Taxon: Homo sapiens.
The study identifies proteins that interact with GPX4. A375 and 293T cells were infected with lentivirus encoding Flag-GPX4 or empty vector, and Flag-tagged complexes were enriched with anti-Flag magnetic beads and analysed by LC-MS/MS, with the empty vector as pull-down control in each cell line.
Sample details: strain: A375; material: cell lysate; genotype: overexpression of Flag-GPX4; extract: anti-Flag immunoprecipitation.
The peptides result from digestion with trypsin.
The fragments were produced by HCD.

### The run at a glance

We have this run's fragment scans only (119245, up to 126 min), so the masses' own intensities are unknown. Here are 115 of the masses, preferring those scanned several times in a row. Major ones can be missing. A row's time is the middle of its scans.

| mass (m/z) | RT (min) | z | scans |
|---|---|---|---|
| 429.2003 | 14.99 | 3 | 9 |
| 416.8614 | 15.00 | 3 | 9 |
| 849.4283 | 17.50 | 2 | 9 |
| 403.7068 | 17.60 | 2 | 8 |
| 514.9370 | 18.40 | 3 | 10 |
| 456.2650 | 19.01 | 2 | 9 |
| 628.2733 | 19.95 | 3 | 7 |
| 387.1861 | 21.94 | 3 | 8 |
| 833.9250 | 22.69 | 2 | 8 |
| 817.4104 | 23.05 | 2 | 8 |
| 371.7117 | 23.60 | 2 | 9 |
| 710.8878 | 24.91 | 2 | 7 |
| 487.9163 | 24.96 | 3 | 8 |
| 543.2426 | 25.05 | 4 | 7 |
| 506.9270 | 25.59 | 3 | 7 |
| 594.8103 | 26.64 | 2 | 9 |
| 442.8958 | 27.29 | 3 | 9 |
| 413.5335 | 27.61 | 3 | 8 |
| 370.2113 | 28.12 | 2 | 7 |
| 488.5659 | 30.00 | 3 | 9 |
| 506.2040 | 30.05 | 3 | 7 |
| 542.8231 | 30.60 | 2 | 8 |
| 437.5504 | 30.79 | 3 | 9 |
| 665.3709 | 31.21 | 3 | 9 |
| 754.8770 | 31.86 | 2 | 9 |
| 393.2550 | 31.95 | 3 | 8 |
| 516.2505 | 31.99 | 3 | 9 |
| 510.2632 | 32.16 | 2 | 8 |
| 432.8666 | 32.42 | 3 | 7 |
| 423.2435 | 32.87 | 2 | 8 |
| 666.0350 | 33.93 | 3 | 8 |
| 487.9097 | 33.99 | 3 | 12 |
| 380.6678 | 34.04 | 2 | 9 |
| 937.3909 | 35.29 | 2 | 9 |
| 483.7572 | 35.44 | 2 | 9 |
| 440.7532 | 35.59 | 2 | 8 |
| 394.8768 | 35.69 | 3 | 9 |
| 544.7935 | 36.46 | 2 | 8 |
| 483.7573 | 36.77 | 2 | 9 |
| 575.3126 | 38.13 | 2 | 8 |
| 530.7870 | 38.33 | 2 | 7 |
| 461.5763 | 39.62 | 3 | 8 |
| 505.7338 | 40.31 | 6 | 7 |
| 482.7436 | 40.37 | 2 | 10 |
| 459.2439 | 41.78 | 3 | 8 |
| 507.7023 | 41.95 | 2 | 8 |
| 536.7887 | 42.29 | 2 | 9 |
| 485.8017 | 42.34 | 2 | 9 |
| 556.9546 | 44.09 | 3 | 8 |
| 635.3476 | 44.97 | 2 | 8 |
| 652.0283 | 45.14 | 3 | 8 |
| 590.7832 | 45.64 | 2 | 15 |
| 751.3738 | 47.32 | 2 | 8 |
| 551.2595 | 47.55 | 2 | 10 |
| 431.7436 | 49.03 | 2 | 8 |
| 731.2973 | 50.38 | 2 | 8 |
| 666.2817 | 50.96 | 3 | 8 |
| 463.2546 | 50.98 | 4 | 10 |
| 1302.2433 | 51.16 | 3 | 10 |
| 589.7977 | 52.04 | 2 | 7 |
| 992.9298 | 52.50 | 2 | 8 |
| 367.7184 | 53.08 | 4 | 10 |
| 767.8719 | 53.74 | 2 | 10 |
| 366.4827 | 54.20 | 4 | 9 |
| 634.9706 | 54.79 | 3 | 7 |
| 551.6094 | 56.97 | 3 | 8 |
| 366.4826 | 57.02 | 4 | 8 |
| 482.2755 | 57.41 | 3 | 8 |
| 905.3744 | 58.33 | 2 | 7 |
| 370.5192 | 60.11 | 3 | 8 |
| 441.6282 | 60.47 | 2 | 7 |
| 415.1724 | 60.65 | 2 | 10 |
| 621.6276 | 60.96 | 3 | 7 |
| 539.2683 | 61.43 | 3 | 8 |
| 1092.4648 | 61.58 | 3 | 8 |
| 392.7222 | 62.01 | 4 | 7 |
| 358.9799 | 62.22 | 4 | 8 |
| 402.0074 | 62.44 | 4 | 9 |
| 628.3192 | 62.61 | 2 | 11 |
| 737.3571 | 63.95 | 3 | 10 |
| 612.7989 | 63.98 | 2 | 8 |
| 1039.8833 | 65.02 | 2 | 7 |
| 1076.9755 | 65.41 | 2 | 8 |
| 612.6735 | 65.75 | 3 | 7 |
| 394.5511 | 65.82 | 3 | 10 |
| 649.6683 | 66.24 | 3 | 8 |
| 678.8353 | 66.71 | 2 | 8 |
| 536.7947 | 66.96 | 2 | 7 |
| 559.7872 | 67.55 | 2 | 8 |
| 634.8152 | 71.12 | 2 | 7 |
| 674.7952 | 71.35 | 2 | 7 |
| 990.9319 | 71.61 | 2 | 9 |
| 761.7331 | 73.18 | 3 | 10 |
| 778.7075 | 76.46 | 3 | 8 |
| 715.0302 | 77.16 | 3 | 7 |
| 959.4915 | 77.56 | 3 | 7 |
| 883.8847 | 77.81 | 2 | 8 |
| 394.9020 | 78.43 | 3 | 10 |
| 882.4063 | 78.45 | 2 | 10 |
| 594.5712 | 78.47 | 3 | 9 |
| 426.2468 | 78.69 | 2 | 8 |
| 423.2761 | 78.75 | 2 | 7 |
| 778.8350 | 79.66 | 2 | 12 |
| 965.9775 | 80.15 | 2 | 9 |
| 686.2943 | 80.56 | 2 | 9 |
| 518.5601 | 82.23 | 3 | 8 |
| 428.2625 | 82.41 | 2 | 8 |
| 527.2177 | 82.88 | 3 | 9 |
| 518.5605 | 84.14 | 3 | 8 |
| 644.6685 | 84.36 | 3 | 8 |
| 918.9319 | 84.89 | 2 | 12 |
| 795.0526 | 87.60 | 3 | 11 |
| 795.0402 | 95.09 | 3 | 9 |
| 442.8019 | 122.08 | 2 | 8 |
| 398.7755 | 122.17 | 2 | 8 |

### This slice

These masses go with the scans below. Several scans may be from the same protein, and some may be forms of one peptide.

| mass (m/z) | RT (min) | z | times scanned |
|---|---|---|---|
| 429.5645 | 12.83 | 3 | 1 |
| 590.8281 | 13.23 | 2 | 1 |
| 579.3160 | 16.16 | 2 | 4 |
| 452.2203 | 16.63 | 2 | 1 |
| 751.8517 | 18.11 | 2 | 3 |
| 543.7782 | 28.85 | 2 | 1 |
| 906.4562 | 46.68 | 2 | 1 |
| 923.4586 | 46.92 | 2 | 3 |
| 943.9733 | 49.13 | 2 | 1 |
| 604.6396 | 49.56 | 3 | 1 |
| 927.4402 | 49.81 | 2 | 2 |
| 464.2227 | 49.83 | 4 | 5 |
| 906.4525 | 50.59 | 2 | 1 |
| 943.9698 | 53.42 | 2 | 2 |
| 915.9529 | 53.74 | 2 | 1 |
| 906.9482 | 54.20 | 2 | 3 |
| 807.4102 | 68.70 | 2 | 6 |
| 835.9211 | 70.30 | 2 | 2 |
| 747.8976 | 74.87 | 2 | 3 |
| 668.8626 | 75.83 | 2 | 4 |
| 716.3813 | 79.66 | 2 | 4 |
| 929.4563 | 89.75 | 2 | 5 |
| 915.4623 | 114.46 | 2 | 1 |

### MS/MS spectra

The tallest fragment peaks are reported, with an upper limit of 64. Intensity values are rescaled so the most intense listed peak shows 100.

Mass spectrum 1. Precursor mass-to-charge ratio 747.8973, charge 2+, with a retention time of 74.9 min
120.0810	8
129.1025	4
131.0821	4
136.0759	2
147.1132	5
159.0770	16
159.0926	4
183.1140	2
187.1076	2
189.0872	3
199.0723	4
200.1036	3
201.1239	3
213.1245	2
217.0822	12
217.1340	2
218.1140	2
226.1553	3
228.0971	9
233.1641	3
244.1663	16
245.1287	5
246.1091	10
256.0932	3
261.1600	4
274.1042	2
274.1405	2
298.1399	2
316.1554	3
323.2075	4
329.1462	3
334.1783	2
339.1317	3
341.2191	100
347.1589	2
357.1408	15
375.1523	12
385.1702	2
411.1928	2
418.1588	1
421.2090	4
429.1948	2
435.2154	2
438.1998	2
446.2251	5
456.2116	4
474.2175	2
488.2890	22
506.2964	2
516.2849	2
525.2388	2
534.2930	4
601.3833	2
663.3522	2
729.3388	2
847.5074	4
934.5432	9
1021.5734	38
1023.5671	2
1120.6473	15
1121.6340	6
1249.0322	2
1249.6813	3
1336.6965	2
Putative IDs: {"TGSEVSSVFIFPPK": 0.99}
Peak identities:
- imm. F, 120.08
- y(1)-H2O, 129.10
- a(2), 131.08
- y(1), 147.11
- b(2), 159.08
- internal VS, 187.11
- internal SE-CO, 189.09
- internal SE-H2O, 199.07
- internal SE, 217.08
- internal FP-CO, 217.13
- a(3), 218.11
- y(2)-H2O, 226.16
- b(3)-H2O, 228.10
- internal FI-CO, 233.16
- y(2), 244.17
- internal FP, 245.13
- b(3), 246.11
- internal GSE-H2O, 256.09
- internal FI, 261.16
- internal GSE, 274.10
- internal VSS, 274.14
- y(3)-H2O, 323.21
- internal SVF, 334.18
- y(3), 341.22
- a(4), 347.16
- b(4)-H2O, 357.14
- b(4), 375.15
- internal SSVF, 421.21
- a(5), 446.23
- b(5)-H2O, 456.21
- b(5), 474.22
- y(4), 488.29
- b(8)-H2O, 729.34
- y(7), 847.51
- y(8), 934.54
- y(9), 1021.57
- y(10), 1120.65
- y(11), 1249.68

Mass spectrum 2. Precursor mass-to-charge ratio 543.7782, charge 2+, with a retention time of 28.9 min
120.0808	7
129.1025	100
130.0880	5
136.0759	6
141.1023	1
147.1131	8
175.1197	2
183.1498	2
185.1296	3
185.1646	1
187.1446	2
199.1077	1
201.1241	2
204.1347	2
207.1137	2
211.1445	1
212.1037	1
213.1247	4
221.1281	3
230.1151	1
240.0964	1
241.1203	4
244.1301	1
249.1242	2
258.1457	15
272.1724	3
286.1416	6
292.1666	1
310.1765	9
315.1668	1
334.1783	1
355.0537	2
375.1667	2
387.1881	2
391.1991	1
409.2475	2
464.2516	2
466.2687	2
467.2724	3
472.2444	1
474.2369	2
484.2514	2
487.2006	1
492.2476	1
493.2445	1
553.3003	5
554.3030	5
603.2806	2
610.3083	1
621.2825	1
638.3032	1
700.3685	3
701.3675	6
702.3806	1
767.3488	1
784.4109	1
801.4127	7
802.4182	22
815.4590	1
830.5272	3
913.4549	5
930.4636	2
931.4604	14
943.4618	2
Putative IDs: {"(cam)-VETFSGVYK": 0.90}
From: Small ribosomal subunit protein eS7 (RPS7, P62081)
Peak identities:
- imm. F, 120.08
- a(1), 129.10
- y(1)-NH3, 130.09
- imm. Y, 136.08
- y(1), 147.11
- internal TF-CO, 221.13
- internal SGV, 244.13
- internal TF, 249.12
- a(2), 258.15
- b(2), 286.14
- y(2)-H2O, 292.17
- y(2), 310.18
- b(3), 387.19
- internal FSGV, 391.20
- y(3), 409.25
- y(4), 466.27
- y(5), 553.30
- b(5)-H2O, 603.28
- b(5), 621.28
- y(6), 700.37
- y(7), 801.41
- y(8), 930.46

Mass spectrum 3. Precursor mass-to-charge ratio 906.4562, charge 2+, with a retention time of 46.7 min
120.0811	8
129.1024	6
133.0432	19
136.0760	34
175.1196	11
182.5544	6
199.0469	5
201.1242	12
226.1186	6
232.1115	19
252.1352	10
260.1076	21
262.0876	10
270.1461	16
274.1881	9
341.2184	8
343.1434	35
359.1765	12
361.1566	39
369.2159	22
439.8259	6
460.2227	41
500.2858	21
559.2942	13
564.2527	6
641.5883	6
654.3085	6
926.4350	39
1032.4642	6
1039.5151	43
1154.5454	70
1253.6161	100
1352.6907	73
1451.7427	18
Putative IDs: {"VTC(cam)VVVDIS(-h2o)QNDPEVR": 0.55, "VTC(cam)VVVDISQND(-h2o)PEVR": 0.35, "other": 0.10}
These differ only in where the modification sits.
Peak identities, assuming the first:
- imm. C(cam), 133.04
- y(1), 175.12
- b(2), 201.12
- internal C(cam)V-CO, 232.11
- internal C(cam)V, 260.11
- internal TC(cam), 262.09
- y(2), 274.19
- b(3)-H2O, 343.14
- internal C(cam)VV, 359.18
- b(3), 361.16
- b(4), 460.22
- y(4), 500.29
- b(5), 559.29
- y(8), 926.44
- y(9), 1039.52
- y(10), 1154.55
- y(11), 1253.62
- y(12), 1352.69
- y(13), 1451.74

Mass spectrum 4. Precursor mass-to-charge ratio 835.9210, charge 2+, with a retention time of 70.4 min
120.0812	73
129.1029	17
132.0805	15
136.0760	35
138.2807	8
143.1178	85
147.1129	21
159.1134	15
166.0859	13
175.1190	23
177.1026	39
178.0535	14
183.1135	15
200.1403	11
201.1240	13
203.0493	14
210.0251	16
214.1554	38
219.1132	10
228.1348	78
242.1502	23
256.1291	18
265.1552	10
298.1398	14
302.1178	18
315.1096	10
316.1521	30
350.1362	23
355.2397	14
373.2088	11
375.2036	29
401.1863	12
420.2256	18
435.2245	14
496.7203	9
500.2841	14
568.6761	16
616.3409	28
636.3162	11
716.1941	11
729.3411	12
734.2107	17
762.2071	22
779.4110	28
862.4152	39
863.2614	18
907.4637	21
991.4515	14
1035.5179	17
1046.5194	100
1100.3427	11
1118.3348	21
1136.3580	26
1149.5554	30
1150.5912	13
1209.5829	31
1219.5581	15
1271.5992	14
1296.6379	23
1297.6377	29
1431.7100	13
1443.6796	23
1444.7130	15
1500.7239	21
Putative IDs: {"(cam)-IGFFNQQYAEQLR": 0.85, "other": 0.15}
From: ATP-binding cassette sub-family F member 1 (ABCF1, Q8NE71)
Peak identities:
- imm. F, 120.08
- imm. Y, 136.08
- a(1), 143.12
- y(1), 175.12
- a(2), 200.14
- b(2), 228.13
- b(3), 375.20
- y(5), 616.34
- b(5), 636.32
- y(6), 779.41
- y(7), 907.46
- y(8), 1035.52
- y(9), 1149.56
- y(10), 1296.64
- y(10) isotope, 1297.64
- y(12), 1500.72

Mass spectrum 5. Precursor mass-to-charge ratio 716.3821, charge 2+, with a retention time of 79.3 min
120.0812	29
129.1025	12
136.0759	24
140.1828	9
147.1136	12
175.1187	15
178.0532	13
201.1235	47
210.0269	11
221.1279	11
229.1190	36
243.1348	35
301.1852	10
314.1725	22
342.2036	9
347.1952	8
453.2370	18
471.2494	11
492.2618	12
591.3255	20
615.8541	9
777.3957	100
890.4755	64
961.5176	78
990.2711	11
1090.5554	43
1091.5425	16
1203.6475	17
Putative IDs: {"EVLEALGEVMVSR": 0.99}
From: ATP-binding cassette sub-family F member 1 (ABCF1, Q8NE71)
Peak identities:
- y(1), 175.12
- a(2), 201.12
- b(2), 229.12
- internal LE, 243.13
- internal LEA, 314.17
- b(3), 342.20
- b(4)-H2O, 453.24
- b(4), 471.25
- y(4), 492.26
- y(5), 591.33
- y(7), 777.40
- y(8), 890.48
- y(9), 961.52
- y(10), 1090.56
- y(11), 1203.65

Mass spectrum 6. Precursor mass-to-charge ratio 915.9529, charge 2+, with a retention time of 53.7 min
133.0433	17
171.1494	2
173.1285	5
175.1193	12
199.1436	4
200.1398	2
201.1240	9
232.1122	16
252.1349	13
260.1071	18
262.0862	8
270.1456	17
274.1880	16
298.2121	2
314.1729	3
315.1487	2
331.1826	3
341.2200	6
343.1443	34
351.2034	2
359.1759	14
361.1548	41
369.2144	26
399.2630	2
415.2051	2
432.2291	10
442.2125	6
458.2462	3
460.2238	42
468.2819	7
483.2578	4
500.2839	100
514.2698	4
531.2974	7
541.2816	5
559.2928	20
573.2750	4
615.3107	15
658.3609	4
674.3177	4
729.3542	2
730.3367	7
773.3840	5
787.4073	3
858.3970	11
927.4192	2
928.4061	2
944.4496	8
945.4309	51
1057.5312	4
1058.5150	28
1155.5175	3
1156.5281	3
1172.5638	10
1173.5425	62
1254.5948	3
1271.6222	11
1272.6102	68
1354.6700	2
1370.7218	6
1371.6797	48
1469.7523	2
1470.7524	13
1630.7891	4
Putative IDs: {"VTC(cam)VVVDISQN(deam)DPEVR": 0.85, "VTC(cam)VVVDISQ(deam)NDPEVR": 0.10}
These differ only in where the modification sits.
Peak identities, assuming the first:
- imm. C(cam), 133.04
- internal VV-CO, 171.15
- a(2), 173.13
- y(1), 175.12
- internal VV, 199.14
- b(2), 201.12
- internal C(cam)V-CO, 232.11
- internal C(cam)V, 260.11
- internal TC(cam), 262.09
- y(2), 274.19
- internal VVV, 298.21
- internal VVD, 314.17
- b(3)-H2O, 343.14
- internal C(cam)VV, 359.18
- b(3), 361.15
- a(4), 432.23
- b(4)-H2O, 442.21
- internal C(cam)VVV, 458.25
- b(4), 460.22
- y(4)-NH3, 483.26
- y(4), 500.28
- a(5), 531.30
- b(5)-H2O, 541.28
- b(5), 559.29
- y(5), 615.31
- b(6), 658.36
- y(6), 730.34
- b(7), 773.38
- y(7), 858.40
- y(8)-H2O, 927.42
- y(8)-NH3, 928.41
- y(8), 945.43
- y(9), 1058.52
- y(10), 1173.54
- y(11)-H2O, 1254.59
- y(11), 1272.61
- y(12), 1371.68
- y(13), 1470.75
- y(14), 1630.79

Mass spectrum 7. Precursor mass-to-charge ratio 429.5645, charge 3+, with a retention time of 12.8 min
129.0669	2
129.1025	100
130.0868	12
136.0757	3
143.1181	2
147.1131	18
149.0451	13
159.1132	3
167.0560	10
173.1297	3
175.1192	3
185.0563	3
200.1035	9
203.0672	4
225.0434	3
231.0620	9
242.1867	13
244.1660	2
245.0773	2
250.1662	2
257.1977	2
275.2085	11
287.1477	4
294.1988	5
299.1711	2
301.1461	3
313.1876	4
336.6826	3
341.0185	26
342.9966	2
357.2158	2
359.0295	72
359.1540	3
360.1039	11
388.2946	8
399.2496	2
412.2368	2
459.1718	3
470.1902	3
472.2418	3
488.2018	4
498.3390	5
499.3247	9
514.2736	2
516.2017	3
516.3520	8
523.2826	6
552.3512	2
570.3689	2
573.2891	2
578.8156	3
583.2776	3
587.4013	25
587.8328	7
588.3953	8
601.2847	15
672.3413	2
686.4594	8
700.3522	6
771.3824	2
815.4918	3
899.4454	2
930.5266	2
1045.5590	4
Putative IDs: none found

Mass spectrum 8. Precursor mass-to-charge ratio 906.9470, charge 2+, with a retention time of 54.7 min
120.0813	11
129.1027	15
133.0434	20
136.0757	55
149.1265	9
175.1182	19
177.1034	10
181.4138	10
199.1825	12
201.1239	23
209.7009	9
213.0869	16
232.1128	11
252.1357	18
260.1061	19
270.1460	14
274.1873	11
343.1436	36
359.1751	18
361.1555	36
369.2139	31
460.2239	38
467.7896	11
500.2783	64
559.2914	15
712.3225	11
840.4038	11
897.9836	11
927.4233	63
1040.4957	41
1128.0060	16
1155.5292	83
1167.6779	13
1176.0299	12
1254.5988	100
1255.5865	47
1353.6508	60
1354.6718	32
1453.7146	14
Against scan 6, this peptide measures about 18.01 Da lighter. Shared peaks include scan 6's b(2), b(3), b(4), b(5), y(1), y(2) and y(4). Shifted by that mass: scan 6's y(6) to 712.32, y(8) to 927.42, y(9) to 1040.50, y(10) to 1155.53, y(11) to 1254.60.
Putative IDs: {"VTC(cam)VVVDISQN(-nh3)DPEVR": 0.60, "VTC(cam)VVVDISQ(-nh3)NDPEVR": 0.15, "other": 0.25}
These differ only in where the modification sits.
Peak identities, assuming the first:
- imm. C(cam), 133.04
- y(1), 175.12
- b(2), 201.12
- internal DP, 213.09
- internal C(cam)V-CO, 232.11
- internal C(cam)V, 260.11
- y(2), 274.19
- b(3)-H2O, 343.14
- internal C(cam)VV, 359.18
- b(3), 361.16
- b(4), 460.22
- y(4), 500.28
- b(5), 559.29
- y(6), 712.32
- y(8), 927.42
- y(9), 1040.50
- y(10), 1155.53
- y(11), 1254.60
- y(12), 1353.65

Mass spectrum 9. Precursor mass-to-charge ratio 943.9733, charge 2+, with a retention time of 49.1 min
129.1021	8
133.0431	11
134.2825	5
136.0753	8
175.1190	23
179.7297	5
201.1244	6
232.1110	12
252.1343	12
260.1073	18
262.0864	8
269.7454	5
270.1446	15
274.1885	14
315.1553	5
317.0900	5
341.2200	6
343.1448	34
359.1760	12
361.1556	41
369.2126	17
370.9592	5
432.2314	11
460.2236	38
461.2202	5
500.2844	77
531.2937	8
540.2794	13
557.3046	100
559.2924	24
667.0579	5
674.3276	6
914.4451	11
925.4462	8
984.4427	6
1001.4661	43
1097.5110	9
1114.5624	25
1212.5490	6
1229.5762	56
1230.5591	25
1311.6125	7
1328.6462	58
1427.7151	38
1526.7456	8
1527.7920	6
Compared with scan 6, this peptide measures about 56.04 Da heavier. Shared peaks include scan 6's b(2), b(3), b(4), b(5), y(1) and y(2). Shifted by that mass: scan 6's y(7) to 914.45, y(8) to 1001.47, y(9) to 1114.56, y(10) to 1229.58, y(11) to 1328.65.
Putative IDs: {"VTC(cam)VVVDISQNDPE(cam)VR": 0.55, "VTC(cam)VVVDISQND(cam)PEVR": 0.20, "other": 0.25}
These differ only in where the modification sits.
Peak identities, assuming the first:
- imm. C(cam), 133.04
- y(1), 175.12
- b(2), 201.12
- internal C(cam)V-CO, 232.11
- internal C(cam)V, 260.11
- internal TC(cam), 262.09
- y(2), 274.19
- b(3)-H2O, 343.14
- internal C(cam)VV, 359.18
- b(3), 361.16
- a(4), 432.23
- b(4), 460.22
- a(5), 531.29
- y(4)-NH3, 540.28
- y(4), 557.30
- b(5), 559.29
- y(7), 914.45
- y(8)-NH3, 984.44
- y(8), 1001.47
- y(9), 1114.56
- y(10)-NH3, 1212.55
- y(10), 1229.58
- y(11)-NH3, 1311.61
- y(11), 1328.65
- y(12), 1427.72

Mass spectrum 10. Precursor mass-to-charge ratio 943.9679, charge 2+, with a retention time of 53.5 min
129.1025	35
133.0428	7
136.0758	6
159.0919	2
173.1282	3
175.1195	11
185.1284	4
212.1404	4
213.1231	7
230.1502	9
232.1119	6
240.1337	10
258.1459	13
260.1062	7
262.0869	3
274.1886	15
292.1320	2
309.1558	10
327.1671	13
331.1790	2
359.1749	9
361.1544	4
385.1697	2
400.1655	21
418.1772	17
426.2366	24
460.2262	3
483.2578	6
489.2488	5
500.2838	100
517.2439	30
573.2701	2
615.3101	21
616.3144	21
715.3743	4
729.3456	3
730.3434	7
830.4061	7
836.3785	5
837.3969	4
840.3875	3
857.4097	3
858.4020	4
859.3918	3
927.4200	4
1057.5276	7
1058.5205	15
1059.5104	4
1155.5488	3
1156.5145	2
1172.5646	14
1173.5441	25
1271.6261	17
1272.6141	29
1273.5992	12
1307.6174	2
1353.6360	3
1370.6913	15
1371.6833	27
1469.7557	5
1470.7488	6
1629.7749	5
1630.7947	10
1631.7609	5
Compared with scan 6, the neutral mass is about 56.03 Da heavier. Recurring here: that scan's y(1), y(2), y(4) and y(5).
Putative IDs: {"(cam)-VTC(cam)VVVDISQNDPEVR": 0.75, "other": 0.25}
Peak identities:
- a(1), 129.10
- imm. C(cam), 133.04
- y(1), 175.12
- a(2), 230.15
- internal C(cam)V-CO, 232.11
- b(2)-H2O, 240.13
- b(2), 258.15
- internal C(cam)V, 260.11
- internal TC(cam), 262.09
- y(2), 274.19
- internal C(cam)VV, 359.17
- internal TC(cam)V, 361.15
- b(3)-H2O, 400.17
- b(3), 418.18
- internal TC(cam)VV, 460.23
- y(4)-NH3, 483.26
- a(4), 489.25
- y(4), 500.28
- b(4), 517.24
- y(5), 615.31
- b(5), 616.31
- b(6), 715.37
- y(6), 729.35
- b(7), 830.41
- y(7)-NH3, 840.39
- y(7), 857.41
- y(8)-NH3, 927.42
- y(9), 1057.53
- y(10)-NH3, 1155.55
- y(10), 1172.56
- y(11), 1271.63
- b(11), 1272.61
- y(12), 1370.69
- y(13), 1469.76
- y(13) isotope, 1470.75
- y(14), 1629.77

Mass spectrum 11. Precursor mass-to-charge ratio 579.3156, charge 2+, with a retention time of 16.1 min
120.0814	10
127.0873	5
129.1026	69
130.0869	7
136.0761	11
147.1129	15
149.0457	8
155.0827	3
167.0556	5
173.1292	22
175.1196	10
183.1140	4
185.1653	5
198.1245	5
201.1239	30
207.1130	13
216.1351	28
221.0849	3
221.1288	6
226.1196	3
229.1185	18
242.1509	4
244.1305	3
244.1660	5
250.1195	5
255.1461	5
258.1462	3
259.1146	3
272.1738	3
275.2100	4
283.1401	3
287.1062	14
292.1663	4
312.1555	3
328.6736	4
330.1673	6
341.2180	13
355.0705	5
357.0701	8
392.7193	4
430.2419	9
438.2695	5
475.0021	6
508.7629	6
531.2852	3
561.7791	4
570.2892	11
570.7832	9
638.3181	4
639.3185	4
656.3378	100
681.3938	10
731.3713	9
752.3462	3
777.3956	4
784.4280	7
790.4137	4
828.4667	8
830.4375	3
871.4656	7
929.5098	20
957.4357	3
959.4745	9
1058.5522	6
Putative IDs: {"VETFSGVYKK": 0.99}
From: Small ribosomal subunit protein eS7 (RPS7, P62081)
Peak identities:
- imm. F, 120.08
- y(1)-H2O, 129.10
- y(1)-NH3, 130.09
- imm. Y, 136.08
- y(1), 147.11
- a(2), 201.12
- internal SGV-H2O, 226.12
- b(2), 229.12
- internal SGV, 244.13
- y(2), 275.21
- b(3)-H2O, 312.16
- b(3), 330.17
- y(3), 438.27
- y(6), 681.39
- y(7), 828.47
- y(8), 929.51
- y(9), 1058.55
Further peaks fit a co-eluting peptide: TVEVAEGEAVR (2+), giving y(1) 175.12, y(5) 531.29, y(7) 731.37, y(8) 830.44, y(9) 959.47

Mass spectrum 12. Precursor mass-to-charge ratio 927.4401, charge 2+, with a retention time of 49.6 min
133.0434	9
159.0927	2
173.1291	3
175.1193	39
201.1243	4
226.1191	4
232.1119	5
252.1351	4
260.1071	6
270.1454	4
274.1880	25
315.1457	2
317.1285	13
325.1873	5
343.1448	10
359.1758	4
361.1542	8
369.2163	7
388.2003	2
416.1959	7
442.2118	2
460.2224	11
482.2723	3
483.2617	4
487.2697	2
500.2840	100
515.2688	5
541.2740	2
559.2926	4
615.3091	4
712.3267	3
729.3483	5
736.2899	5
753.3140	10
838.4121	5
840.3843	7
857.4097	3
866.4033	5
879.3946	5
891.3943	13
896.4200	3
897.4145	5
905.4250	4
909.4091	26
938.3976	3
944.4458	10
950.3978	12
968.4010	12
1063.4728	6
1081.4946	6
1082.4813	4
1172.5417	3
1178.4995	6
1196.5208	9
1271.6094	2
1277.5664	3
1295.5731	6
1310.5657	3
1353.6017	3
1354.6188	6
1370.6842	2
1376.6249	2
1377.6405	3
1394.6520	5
Relative to scan 6, this peptide measures about 22.97 Da heavier. Shared peaks include that scan's b(2), b(3), b(4), b(5), y(1), y(2), y(4) and y(5). Shifted by that mass: that scan's y(10) to 1196.52, y(11) to 1295.57, y(12) to 1394.65.
Putative IDs: {"VTC(cam)VVVDISQNDPEVR plus an aluminium ion in place of three protons (+23.958 Da), site not determined": 0.90}
Peak identities:
- imm. C(cam), 133.04
- a(2), 173.13
- y(1), 175.12
- b(2), 201.12
- internal C(cam)V-CO, 232.11
- internal C(cam)V, 260.11
- y(2), 274.19
- b(3)-H2O, 343.14
- internal C(cam)VV, 359.18
- b(3), 361.15
- b(4)-H2O, 442.21
- b(4), 460.22
- y(4)-H2O, 482.27
- y(4)-NH3, 483.26
- y(4), 500.28
- b(5)-H2O, 541.27
- b(5), 559.29
- y(5), 615.31
- y(6)-NH3, 712.33
- y(6), 729.35
- y(7)-NH3, 840.38
- y(7), 857.41
- y(8), 944.45
- y(10)-H2O, 1178.50
- y(10), 1196.52
- y(11)-H2O, 1277.57
- y(11), 1295.57
- y(12)-H2O, 1376.62
- y(12)-NH3, 1377.64
- y(12), 1394.65

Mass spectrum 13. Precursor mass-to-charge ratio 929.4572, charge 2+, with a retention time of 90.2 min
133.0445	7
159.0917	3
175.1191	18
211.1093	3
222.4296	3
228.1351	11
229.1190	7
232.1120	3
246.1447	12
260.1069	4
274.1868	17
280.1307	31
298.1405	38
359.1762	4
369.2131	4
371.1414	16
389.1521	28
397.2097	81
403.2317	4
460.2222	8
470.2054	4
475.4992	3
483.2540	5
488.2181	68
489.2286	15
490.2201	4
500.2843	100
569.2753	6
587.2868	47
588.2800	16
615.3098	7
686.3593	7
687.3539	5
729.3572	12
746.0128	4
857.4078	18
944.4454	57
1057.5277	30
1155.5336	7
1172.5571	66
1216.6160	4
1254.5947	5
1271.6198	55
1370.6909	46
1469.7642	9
Relative to scan 12, this peptide measures about 4.03 Da heavier. Shared peaks include that scan's y(1), y(2), y(4), y(5), y(6), y(7) and y(8).
Putative IDs: {"(fo)-VTC(cam)VVVDISQNDPEVR": 0.85, "other": 0.15}
Peak identities:
- imm. C(cam), 133.04
- y(1), 175.12
- b(2)-H2O, 211.11
- b(2), 229.12
- internal C(cam)V-CO, 232.11
- internal C(cam)V, 260.11
- y(2), 274.19
- internal C(cam)VV, 359.18
- b(3)-H2O, 371.14
- b(3), 389.15
- y(3), 403.23
- a(4), 460.22
- b(4)-H2O, 470.21
- y(4)-NH3, 483.25
- b(4), 488.22
- y(4), 500.28
- b(5)-H2O, 569.28
- b(5), 587.29
- y(5), 615.31
- b(6), 686.36
- y(6), 729.36
- y(7), 857.41
- y(8), 944.45
- y(9), 1057.53
- y(10)-NH3, 1155.53
- y(10), 1172.56
- y(11)-NH3, 1254.59
- y(11), 1271.62
- y(12), 1370.69
- y(13), 1469.76

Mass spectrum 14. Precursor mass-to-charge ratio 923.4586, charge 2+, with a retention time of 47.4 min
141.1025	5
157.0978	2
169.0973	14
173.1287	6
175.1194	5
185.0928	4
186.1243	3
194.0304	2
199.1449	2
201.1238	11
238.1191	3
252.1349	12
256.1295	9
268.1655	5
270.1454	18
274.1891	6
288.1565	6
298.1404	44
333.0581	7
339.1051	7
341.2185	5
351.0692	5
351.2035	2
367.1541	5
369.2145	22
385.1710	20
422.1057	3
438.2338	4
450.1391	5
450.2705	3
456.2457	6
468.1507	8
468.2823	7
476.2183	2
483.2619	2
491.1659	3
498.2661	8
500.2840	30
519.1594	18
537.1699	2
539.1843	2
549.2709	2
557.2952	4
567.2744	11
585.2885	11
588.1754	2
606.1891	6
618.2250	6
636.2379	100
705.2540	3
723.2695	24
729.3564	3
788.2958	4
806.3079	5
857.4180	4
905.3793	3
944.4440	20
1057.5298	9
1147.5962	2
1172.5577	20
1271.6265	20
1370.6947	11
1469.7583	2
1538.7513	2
Putative IDs: none found

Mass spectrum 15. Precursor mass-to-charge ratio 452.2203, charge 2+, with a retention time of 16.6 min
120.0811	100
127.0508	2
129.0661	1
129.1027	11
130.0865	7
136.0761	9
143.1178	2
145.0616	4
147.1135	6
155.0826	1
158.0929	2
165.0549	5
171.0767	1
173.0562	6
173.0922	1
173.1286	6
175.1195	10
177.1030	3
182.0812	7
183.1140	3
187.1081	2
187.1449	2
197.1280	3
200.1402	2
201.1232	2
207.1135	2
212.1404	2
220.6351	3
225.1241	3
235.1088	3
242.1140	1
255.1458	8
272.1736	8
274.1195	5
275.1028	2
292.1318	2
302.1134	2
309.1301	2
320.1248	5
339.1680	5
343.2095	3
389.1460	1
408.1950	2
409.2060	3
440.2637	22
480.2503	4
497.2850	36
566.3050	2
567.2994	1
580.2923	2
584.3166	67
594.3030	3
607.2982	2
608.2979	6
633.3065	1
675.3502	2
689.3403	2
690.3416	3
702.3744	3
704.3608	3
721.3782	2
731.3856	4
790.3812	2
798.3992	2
Putative IDs: {"DGFSGPAPR": 0.99}
Peak identities:
- imm. F, 120.08
- a(2), 145.06
- internal GP, 155.08
- y(1)-NH3, 158.09
- b(2), 173.06
- y(1), 175.12
- internal FS-CO, 207.11
- y(4)++, 220.64
- internal FS, 235.11
- internal SGP, 242.11
- y(2)-NH3, 255.15
- y(2), 272.17
- a(3), 292.13
- b(3)-H2O, 302.11
- b(3), 320.12
- y(3), 343.21
- b(4)-H2O, 389.15
- y(4), 440.26
- y(5), 497.29
- y(6)-H2O, 566.31
- y(6), 584.32
- y(7), 731.39

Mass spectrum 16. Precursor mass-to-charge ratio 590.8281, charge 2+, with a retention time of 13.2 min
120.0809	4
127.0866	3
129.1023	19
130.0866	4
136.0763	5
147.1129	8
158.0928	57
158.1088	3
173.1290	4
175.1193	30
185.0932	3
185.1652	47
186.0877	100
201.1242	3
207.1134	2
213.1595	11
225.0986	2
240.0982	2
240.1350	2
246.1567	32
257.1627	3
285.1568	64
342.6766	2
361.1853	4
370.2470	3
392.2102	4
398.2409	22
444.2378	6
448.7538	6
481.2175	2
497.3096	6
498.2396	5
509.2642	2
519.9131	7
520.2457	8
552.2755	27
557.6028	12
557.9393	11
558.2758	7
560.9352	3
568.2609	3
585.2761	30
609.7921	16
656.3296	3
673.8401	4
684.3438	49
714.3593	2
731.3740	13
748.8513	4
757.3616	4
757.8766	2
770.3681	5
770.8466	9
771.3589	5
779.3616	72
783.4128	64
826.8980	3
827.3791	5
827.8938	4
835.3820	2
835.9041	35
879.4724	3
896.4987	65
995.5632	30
Putative IDs: {"(cam)-GAVIVVSHDAR": 0.65, "other": 0.35}
From: ATP-binding cassette sub-family F member 1 (ABCF1, Q8NE71), if the peptide is right
Peak identities:
- a(2), 158.09
- y(1), 175.12
- internal VI-CO, 185.17
- b(2), 186.09
- internal VI, 213.16
- internal SH, 225.10
- y(2), 246.16
- a(3), 257.16
- b(3), 285.16
- y(6)++, 342.68
- y(3), 361.19
- a(4), 370.25
- y(7)++, 392.21
- b(4), 398.24
- y(8)++, 448.75
- y(4)-NH3, 481.22
- b(5), 497.31
- y(4), 498.24
- y(5), 585.28
- y(6), 684.34
- y(7), 783.41
- y(8)-NH3, 879.47
- y(8), 896.50
- y(9), 995.56

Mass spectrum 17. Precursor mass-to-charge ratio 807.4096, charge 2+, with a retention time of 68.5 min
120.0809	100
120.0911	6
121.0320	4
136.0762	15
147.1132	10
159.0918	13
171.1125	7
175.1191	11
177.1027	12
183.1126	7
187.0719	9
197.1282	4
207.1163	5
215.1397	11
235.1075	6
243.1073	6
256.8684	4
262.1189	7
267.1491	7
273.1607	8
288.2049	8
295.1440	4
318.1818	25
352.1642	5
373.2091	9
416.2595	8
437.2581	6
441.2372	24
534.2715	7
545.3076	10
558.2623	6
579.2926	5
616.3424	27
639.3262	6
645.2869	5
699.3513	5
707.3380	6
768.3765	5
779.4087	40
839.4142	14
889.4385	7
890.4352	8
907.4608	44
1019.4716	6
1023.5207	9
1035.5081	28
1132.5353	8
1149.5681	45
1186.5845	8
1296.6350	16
Relative to scan 4, the neutral mass is about 57.02 Da lighter. Shared peaks include scan 4's y(1), y(5), y(6), y(7), y(8), y(9) and y(10). Moved by the same mass: scan 4's b(2) to 171.11, b(3) to 318.18, b(5) to 579.29.
Putative IDs: {"IGFFNQQYAEQLR": 0.99}
From: ATP-binding cassette sub-family F member 1 (ABCF1, Q8NE71)
Peak identities:
- imm. F, 120.08
- imm. Y, 136.08
- b(2), 171.11
- y(1), 175.12
- internal YA, 235.11
- internal NQ, 243.11
- internal FN, 262.12
- internal FF-CO, 267.15
- y(2), 288.20
- internal FF, 295.14
- b(3), 318.18
- internal GFF, 352.16
- y(3), 416.26
- y(4), 545.31
- b(5), 579.29
- y(5), 616.34
- b(6), 707.34
- y(6), 779.41
- y(7)-H2O, 889.44
- y(7)-NH3, 890.44
- y(7), 907.46
- y(8), 1035.51
- y(9)-NH3, 1132.54
- y(9), 1149.57
- y(10), 1296.64

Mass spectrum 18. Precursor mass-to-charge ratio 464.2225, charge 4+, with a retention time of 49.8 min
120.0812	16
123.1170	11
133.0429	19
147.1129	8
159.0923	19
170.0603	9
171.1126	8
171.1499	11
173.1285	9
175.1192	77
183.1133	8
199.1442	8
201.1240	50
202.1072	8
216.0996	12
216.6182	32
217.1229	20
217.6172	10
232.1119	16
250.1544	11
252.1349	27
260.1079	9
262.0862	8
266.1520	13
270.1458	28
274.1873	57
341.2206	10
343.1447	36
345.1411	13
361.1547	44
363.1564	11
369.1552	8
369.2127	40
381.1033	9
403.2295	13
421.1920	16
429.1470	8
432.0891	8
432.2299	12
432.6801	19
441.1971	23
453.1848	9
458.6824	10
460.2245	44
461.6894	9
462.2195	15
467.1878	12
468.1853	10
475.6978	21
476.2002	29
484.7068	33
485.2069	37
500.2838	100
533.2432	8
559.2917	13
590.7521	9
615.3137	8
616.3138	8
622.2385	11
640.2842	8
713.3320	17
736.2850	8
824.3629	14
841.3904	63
The same neutral mass as scan 12, at another charge and at about the same time. A modification may sit on another residue here, which would move the fragments between the two sites. Shared peaks include that scan's b(2), b(3), b(4), b(5), y(1), y(2) and y(4).
Putative IDs: {"VTC(cam)VVVDISQNDPEVR and an aluminium ion in place of three protons (+23.958 Da), position not fixed by the fragments": 0.90}
Peak identities:
- imm. C(cam), 133.04
- internal VV-CO, 171.15
- a(2), 173.13
- y(1), 175.12
- b(2)-H2O, 183.11
- internal VV, 199.14
- b(2), 201.12
- internal SQ, 216.10
- internal C(cam)V-CO, 232.11
- internal C(cam)V, 260.11
- internal TC(cam), 262.09
- y(2), 274.19
- b(3)-H2O, 343.14
- b(3), 361.15
- y(3), 403.23
- a(4), 432.23
- y(7)-NH3++, 432.68
- b(4), 460.22
- y(8)-H2O++, 475.70
- y(8)++, 484.71
- y(8)++ isotope, 485.21
- y(4), 500.28
- b(5), 559.29
- y(5)-NH3, 622.24
- y(6)-NH3, 736.29

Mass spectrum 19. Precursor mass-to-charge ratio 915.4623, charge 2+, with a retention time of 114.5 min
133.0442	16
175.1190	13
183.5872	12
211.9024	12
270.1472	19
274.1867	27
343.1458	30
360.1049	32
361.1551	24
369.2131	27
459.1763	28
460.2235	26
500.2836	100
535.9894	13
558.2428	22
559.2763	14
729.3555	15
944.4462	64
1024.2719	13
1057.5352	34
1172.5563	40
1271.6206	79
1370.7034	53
Compared with scan 6, the neutral mass is about 0.98 Da lighter. Recurring here: that scan's b(3), b(4), y(1), y(2) and y(4). Moved by the same mass: scan 6's y(6) to 729.36, y(8) to 944.45, y(9) to 1057.54, y(10) to 1172.56, y(11) to 1271.62.
Putative IDs: {"VTC(cam)VVVDISQNDPEVR": 0.99}
Peak identities:
- imm. C(cam), 133.04
- y(1), 175.12
- y(2), 274.19
- b(3)-H2O, 343.15
- b(3), 361.16
- b(4), 460.22
- y(4), 500.28
- y(6), 729.36
- y(8), 944.45
- y(9), 1057.54
- y(10), 1172.56
- y(11), 1271.62
- y(12), 1370.70

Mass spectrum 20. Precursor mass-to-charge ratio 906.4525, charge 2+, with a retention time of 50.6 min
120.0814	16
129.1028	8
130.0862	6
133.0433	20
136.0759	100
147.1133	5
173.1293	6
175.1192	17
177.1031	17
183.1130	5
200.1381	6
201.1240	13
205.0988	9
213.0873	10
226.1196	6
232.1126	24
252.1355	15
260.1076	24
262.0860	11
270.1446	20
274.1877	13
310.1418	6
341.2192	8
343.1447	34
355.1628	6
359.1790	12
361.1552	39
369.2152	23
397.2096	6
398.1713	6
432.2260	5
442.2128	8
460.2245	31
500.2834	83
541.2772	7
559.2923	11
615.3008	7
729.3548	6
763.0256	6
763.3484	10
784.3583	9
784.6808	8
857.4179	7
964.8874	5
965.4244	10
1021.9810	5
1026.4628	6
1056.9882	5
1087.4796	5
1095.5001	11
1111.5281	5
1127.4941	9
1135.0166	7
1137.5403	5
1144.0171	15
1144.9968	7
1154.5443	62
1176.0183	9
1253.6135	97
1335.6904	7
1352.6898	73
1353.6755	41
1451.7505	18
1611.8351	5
Compared with scan 19, the neutral mass is about 18.02 Da lighter. Shared peaks include scan 19's b(3), b(4), y(1), y(2), y(4) and y(6). Shifted by that mass: that scan's y(10) to 1154.54, y(11) to 1253.61, y(12) to 1352.69.
Putative IDs: {"VTC(cam)VVVDIS(-h2o)QNDPEVR": 0.55, "VTC(cam)VVVD(-h2o)ISQNDPEVR": 0.35}
These differ only in where the modification sits.
Peak identities, assuming the first:
- imm. C(cam), 133.04
- a(2), 173.13
- y(1), 175.12
- b(2)-H2O, 183.11
- b(2), 201.12
- internal DP, 213.09
- internal C(cam)V-CO, 232.11
- internal C(cam)V, 260.11
- internal TC(cam), 262.09
- y(2), 274.19
- b(3)-H2O, 343.14
- b(3), 361.16
- internal VDIS(-h2o), 397.21
- a(4), 432.23
- b(4)-H2O, 442.21
- b(4), 460.22
- y(4), 500.28
- b(5)-H2O, 541.28
- b(5), 559.29
- y(6), 729.35
- y(7), 857.42
- y(10), 1154.54
- y(11), 1253.61
- y(12), 1352.69
- y(13), 1451.75

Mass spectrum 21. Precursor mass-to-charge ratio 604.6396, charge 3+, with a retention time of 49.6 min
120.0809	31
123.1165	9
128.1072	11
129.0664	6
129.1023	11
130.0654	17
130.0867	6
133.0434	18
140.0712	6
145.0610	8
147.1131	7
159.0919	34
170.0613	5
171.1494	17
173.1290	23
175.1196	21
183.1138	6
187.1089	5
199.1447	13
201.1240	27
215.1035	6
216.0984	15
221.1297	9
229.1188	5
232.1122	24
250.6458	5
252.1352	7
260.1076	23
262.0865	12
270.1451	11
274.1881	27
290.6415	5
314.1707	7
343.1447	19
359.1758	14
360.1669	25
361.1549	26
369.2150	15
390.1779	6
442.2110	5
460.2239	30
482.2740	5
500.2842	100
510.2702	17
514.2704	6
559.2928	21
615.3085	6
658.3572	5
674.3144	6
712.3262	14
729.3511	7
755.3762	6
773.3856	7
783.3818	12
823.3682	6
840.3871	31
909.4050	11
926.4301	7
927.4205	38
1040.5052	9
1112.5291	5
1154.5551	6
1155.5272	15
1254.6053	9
Against scan 19, the neutral mass is about 18.01 Da lighter. Shared peaks include that scan's b(3), b(4), y(1), y(2), y(4) and y(6). Moved by the same mass: scan 19's y(8) to 926.43, y(10) to 1154.56.
Putative IDs: {"VTC(cam)VVVDIS(-h2o)QNDPEVR": 0.90}
Peak identities:
- imm. C(cam), 133.04
- internal VV-CO, 171.15
- a(2), 173.13
- y(1), 175.12
- b(2)-H2O, 183.11
- internal VD-CO, 187.11
- internal VV, 199.14
- b(2), 201.12
- internal VD, 215.10
- internal DI, 229.12
- internal C(cam)V-CO, 232.11
- y(4)++, 250.65
- internal C(cam)V, 260.11
- internal TC(cam), 262.09
- y(2), 274.19
- internal VVD, 314.17
- b(3)-H2O, 343.14
- internal C(cam)VV, 359.18
- b(3), 361.15
- b(4)-H2O, 442.21
- b(4), 460.22
- y(4)-H2O, 482.27
- y(4), 500.28
- b(5), 559.29
- y(5), 615.31
- b(6), 658.36
- y(6)-NH3, 712.33
- y(6), 729.35
- b(7)-H2O, 755.38
- b(7), 773.39
- y(7)-NH3, 840.39
- y(8)-NH3, 909.41
- y(8), 926.43
- y(10), 1154.56

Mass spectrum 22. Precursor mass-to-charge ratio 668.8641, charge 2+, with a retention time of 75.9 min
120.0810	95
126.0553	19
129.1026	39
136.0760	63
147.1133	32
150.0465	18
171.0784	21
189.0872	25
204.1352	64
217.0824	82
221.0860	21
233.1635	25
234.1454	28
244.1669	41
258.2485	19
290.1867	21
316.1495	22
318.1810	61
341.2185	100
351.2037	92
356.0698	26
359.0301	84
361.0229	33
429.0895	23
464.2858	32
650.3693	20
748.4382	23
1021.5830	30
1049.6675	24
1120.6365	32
Relative to scan 1, this peptide measures about 158.07 Da lighter. Shared peaks include that scan's y(1), y(2), y(3), y(9) and y(10). Shifted by that mass: scan 1's b(4) to 217.08 (b(2) here), b(5) to 316.15 (b(3) here).
Putative IDs: {"SEVSSVFIFPPK": 0.99}
Peak identities:
- imm. F, 120.08
- y(1)-H2O, 129.10
- y(1), 147.11
- a(2), 189.09
- b(2), 217.08
- y(2), 244.17
- b(3), 316.15
- y(3), 341.22
- y(6), 748.44
- y(9), 1021.58
- y(10), 1120.64

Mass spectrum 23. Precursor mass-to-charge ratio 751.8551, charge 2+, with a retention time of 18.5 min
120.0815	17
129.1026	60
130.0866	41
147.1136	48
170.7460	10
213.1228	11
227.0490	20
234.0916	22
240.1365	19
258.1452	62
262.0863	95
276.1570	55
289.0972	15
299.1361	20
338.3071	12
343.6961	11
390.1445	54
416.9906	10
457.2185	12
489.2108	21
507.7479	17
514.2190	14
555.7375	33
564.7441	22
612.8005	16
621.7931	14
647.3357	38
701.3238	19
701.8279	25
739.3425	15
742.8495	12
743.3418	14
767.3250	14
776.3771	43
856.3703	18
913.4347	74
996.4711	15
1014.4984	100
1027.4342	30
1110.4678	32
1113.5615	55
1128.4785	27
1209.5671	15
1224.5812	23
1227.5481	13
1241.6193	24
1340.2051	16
Putative IDs: {"TC(cam)QVTHEGNTVEK": 0.90}
Peak identities:
- y(1)-H2O, 129.10
- y(1)-NH3, 130.09
- y(1), 147.11
- a(2), 234.09
- y(2)-H2O, 258.15
- b(2), 262.09
- y(2), 276.16
- internal C(cam)Q, 289.10
- b(3), 390.14
- y(8)++, 457.22
- b(4), 489.21
- y(9)++, 507.75
- b(9)++, 514.22
- b(10)-H2O++, 555.74
- b(10)++, 564.74
- y(11)-NH3++, 612.80
- y(6), 647.34
- y(12)++, 701.32
- y(12)++ isotope, 701.83
- p-H2O++, 742.85
- p-NH3++, 743.34
- y(7), 776.38
- b(7), 856.37
- y(8), 913.43
- y(9)-H2O, 996.47
- y(9), 1014.50
- b(9), 1027.43
- b(10)-H2O, 1110.47
- y(10), 1113.56
- b(10), 1128.48
- y(11)-NH3, 1224.58
- b(11), 1227.55
- y(11), 1241.62

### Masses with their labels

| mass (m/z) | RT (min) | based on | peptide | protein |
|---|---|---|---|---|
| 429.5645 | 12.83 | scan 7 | unlabelled | - |
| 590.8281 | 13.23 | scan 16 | (cam)-GAVIVVSHDAR (uncertain) | ABCF1, if the peptide is right |
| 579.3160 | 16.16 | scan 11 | VETFSGVYKK | RPS7 |
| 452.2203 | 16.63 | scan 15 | DGFSGPAPR | - |
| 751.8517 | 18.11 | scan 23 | TC(cam)QVTHEGNTVEK | - |
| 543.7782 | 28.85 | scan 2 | (cam)-VETFSGVYK | RPS7 |
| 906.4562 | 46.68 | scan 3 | VTC(cam)VVVDIS(-h2o)QNDPEVR (site uncertain) | - |
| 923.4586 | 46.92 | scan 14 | unlabelled | - |
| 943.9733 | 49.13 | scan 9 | VTC(cam)VVVDISQNDPE(cam)VR (uncertain) | - |
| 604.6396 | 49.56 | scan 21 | VTC(cam)VVVDIS(-h2o)QNDPEVR | - |
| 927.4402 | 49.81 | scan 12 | VTC(cam)VVVDISQNDPEVR and an aluminium ion in place of three protons (+23.958 Da), position not fixed by the fragments | - |
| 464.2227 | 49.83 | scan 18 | VTC(cam)VVVDISQNDPEVR and an aluminium ion in place of three protons (+23.958 Da), position not fixed by the fragments | - |
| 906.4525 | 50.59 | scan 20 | VTC(cam)VVVDIS(-h2o)QNDPEVR (site uncertain) | - |
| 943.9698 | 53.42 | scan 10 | (cam)-VTC(cam)VVVDISQNDPEVR (uncertain) | - |
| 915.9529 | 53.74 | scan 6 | VTC(cam)VVVDISQN(deam)DPEVR (site uncertain) | - |
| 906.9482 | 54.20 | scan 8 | VTC(cam)VVVDISQN(-nh3)DPEVR (uncertain) | - |
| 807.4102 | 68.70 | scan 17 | IGFFNQQYAEQLR | ABCF1 |
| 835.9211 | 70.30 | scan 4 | (cam)-IGFFNQQYAEQLR | ABCF1 |
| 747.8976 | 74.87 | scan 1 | TGSEVSSVFIFPPK | - |
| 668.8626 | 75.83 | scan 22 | SEVSSVFIFPPK | - |
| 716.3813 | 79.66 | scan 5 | EVLEALGEVMVSR | ABCF1 |
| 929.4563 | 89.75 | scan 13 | (fo)-VTC(cam)VVVDISQNDPEVR | - |
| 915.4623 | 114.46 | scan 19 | VTC(cam)VVVDISQNDPEVR | - |

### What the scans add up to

- Scans 2 and 11: 2 peptides of Small ribosomal subunit protein eS7 (RPS7, P62081). These scans cover residues 170-179 of its 194 residues.
- Scans 4, 5 and 17: 2 peptides of ATP-binding cassette sub-family F member 1 (ABCF1, Q8NE71). These scans cover residues 690-702 and 830-842 of its 845 residues. Scan 16 may belong here too.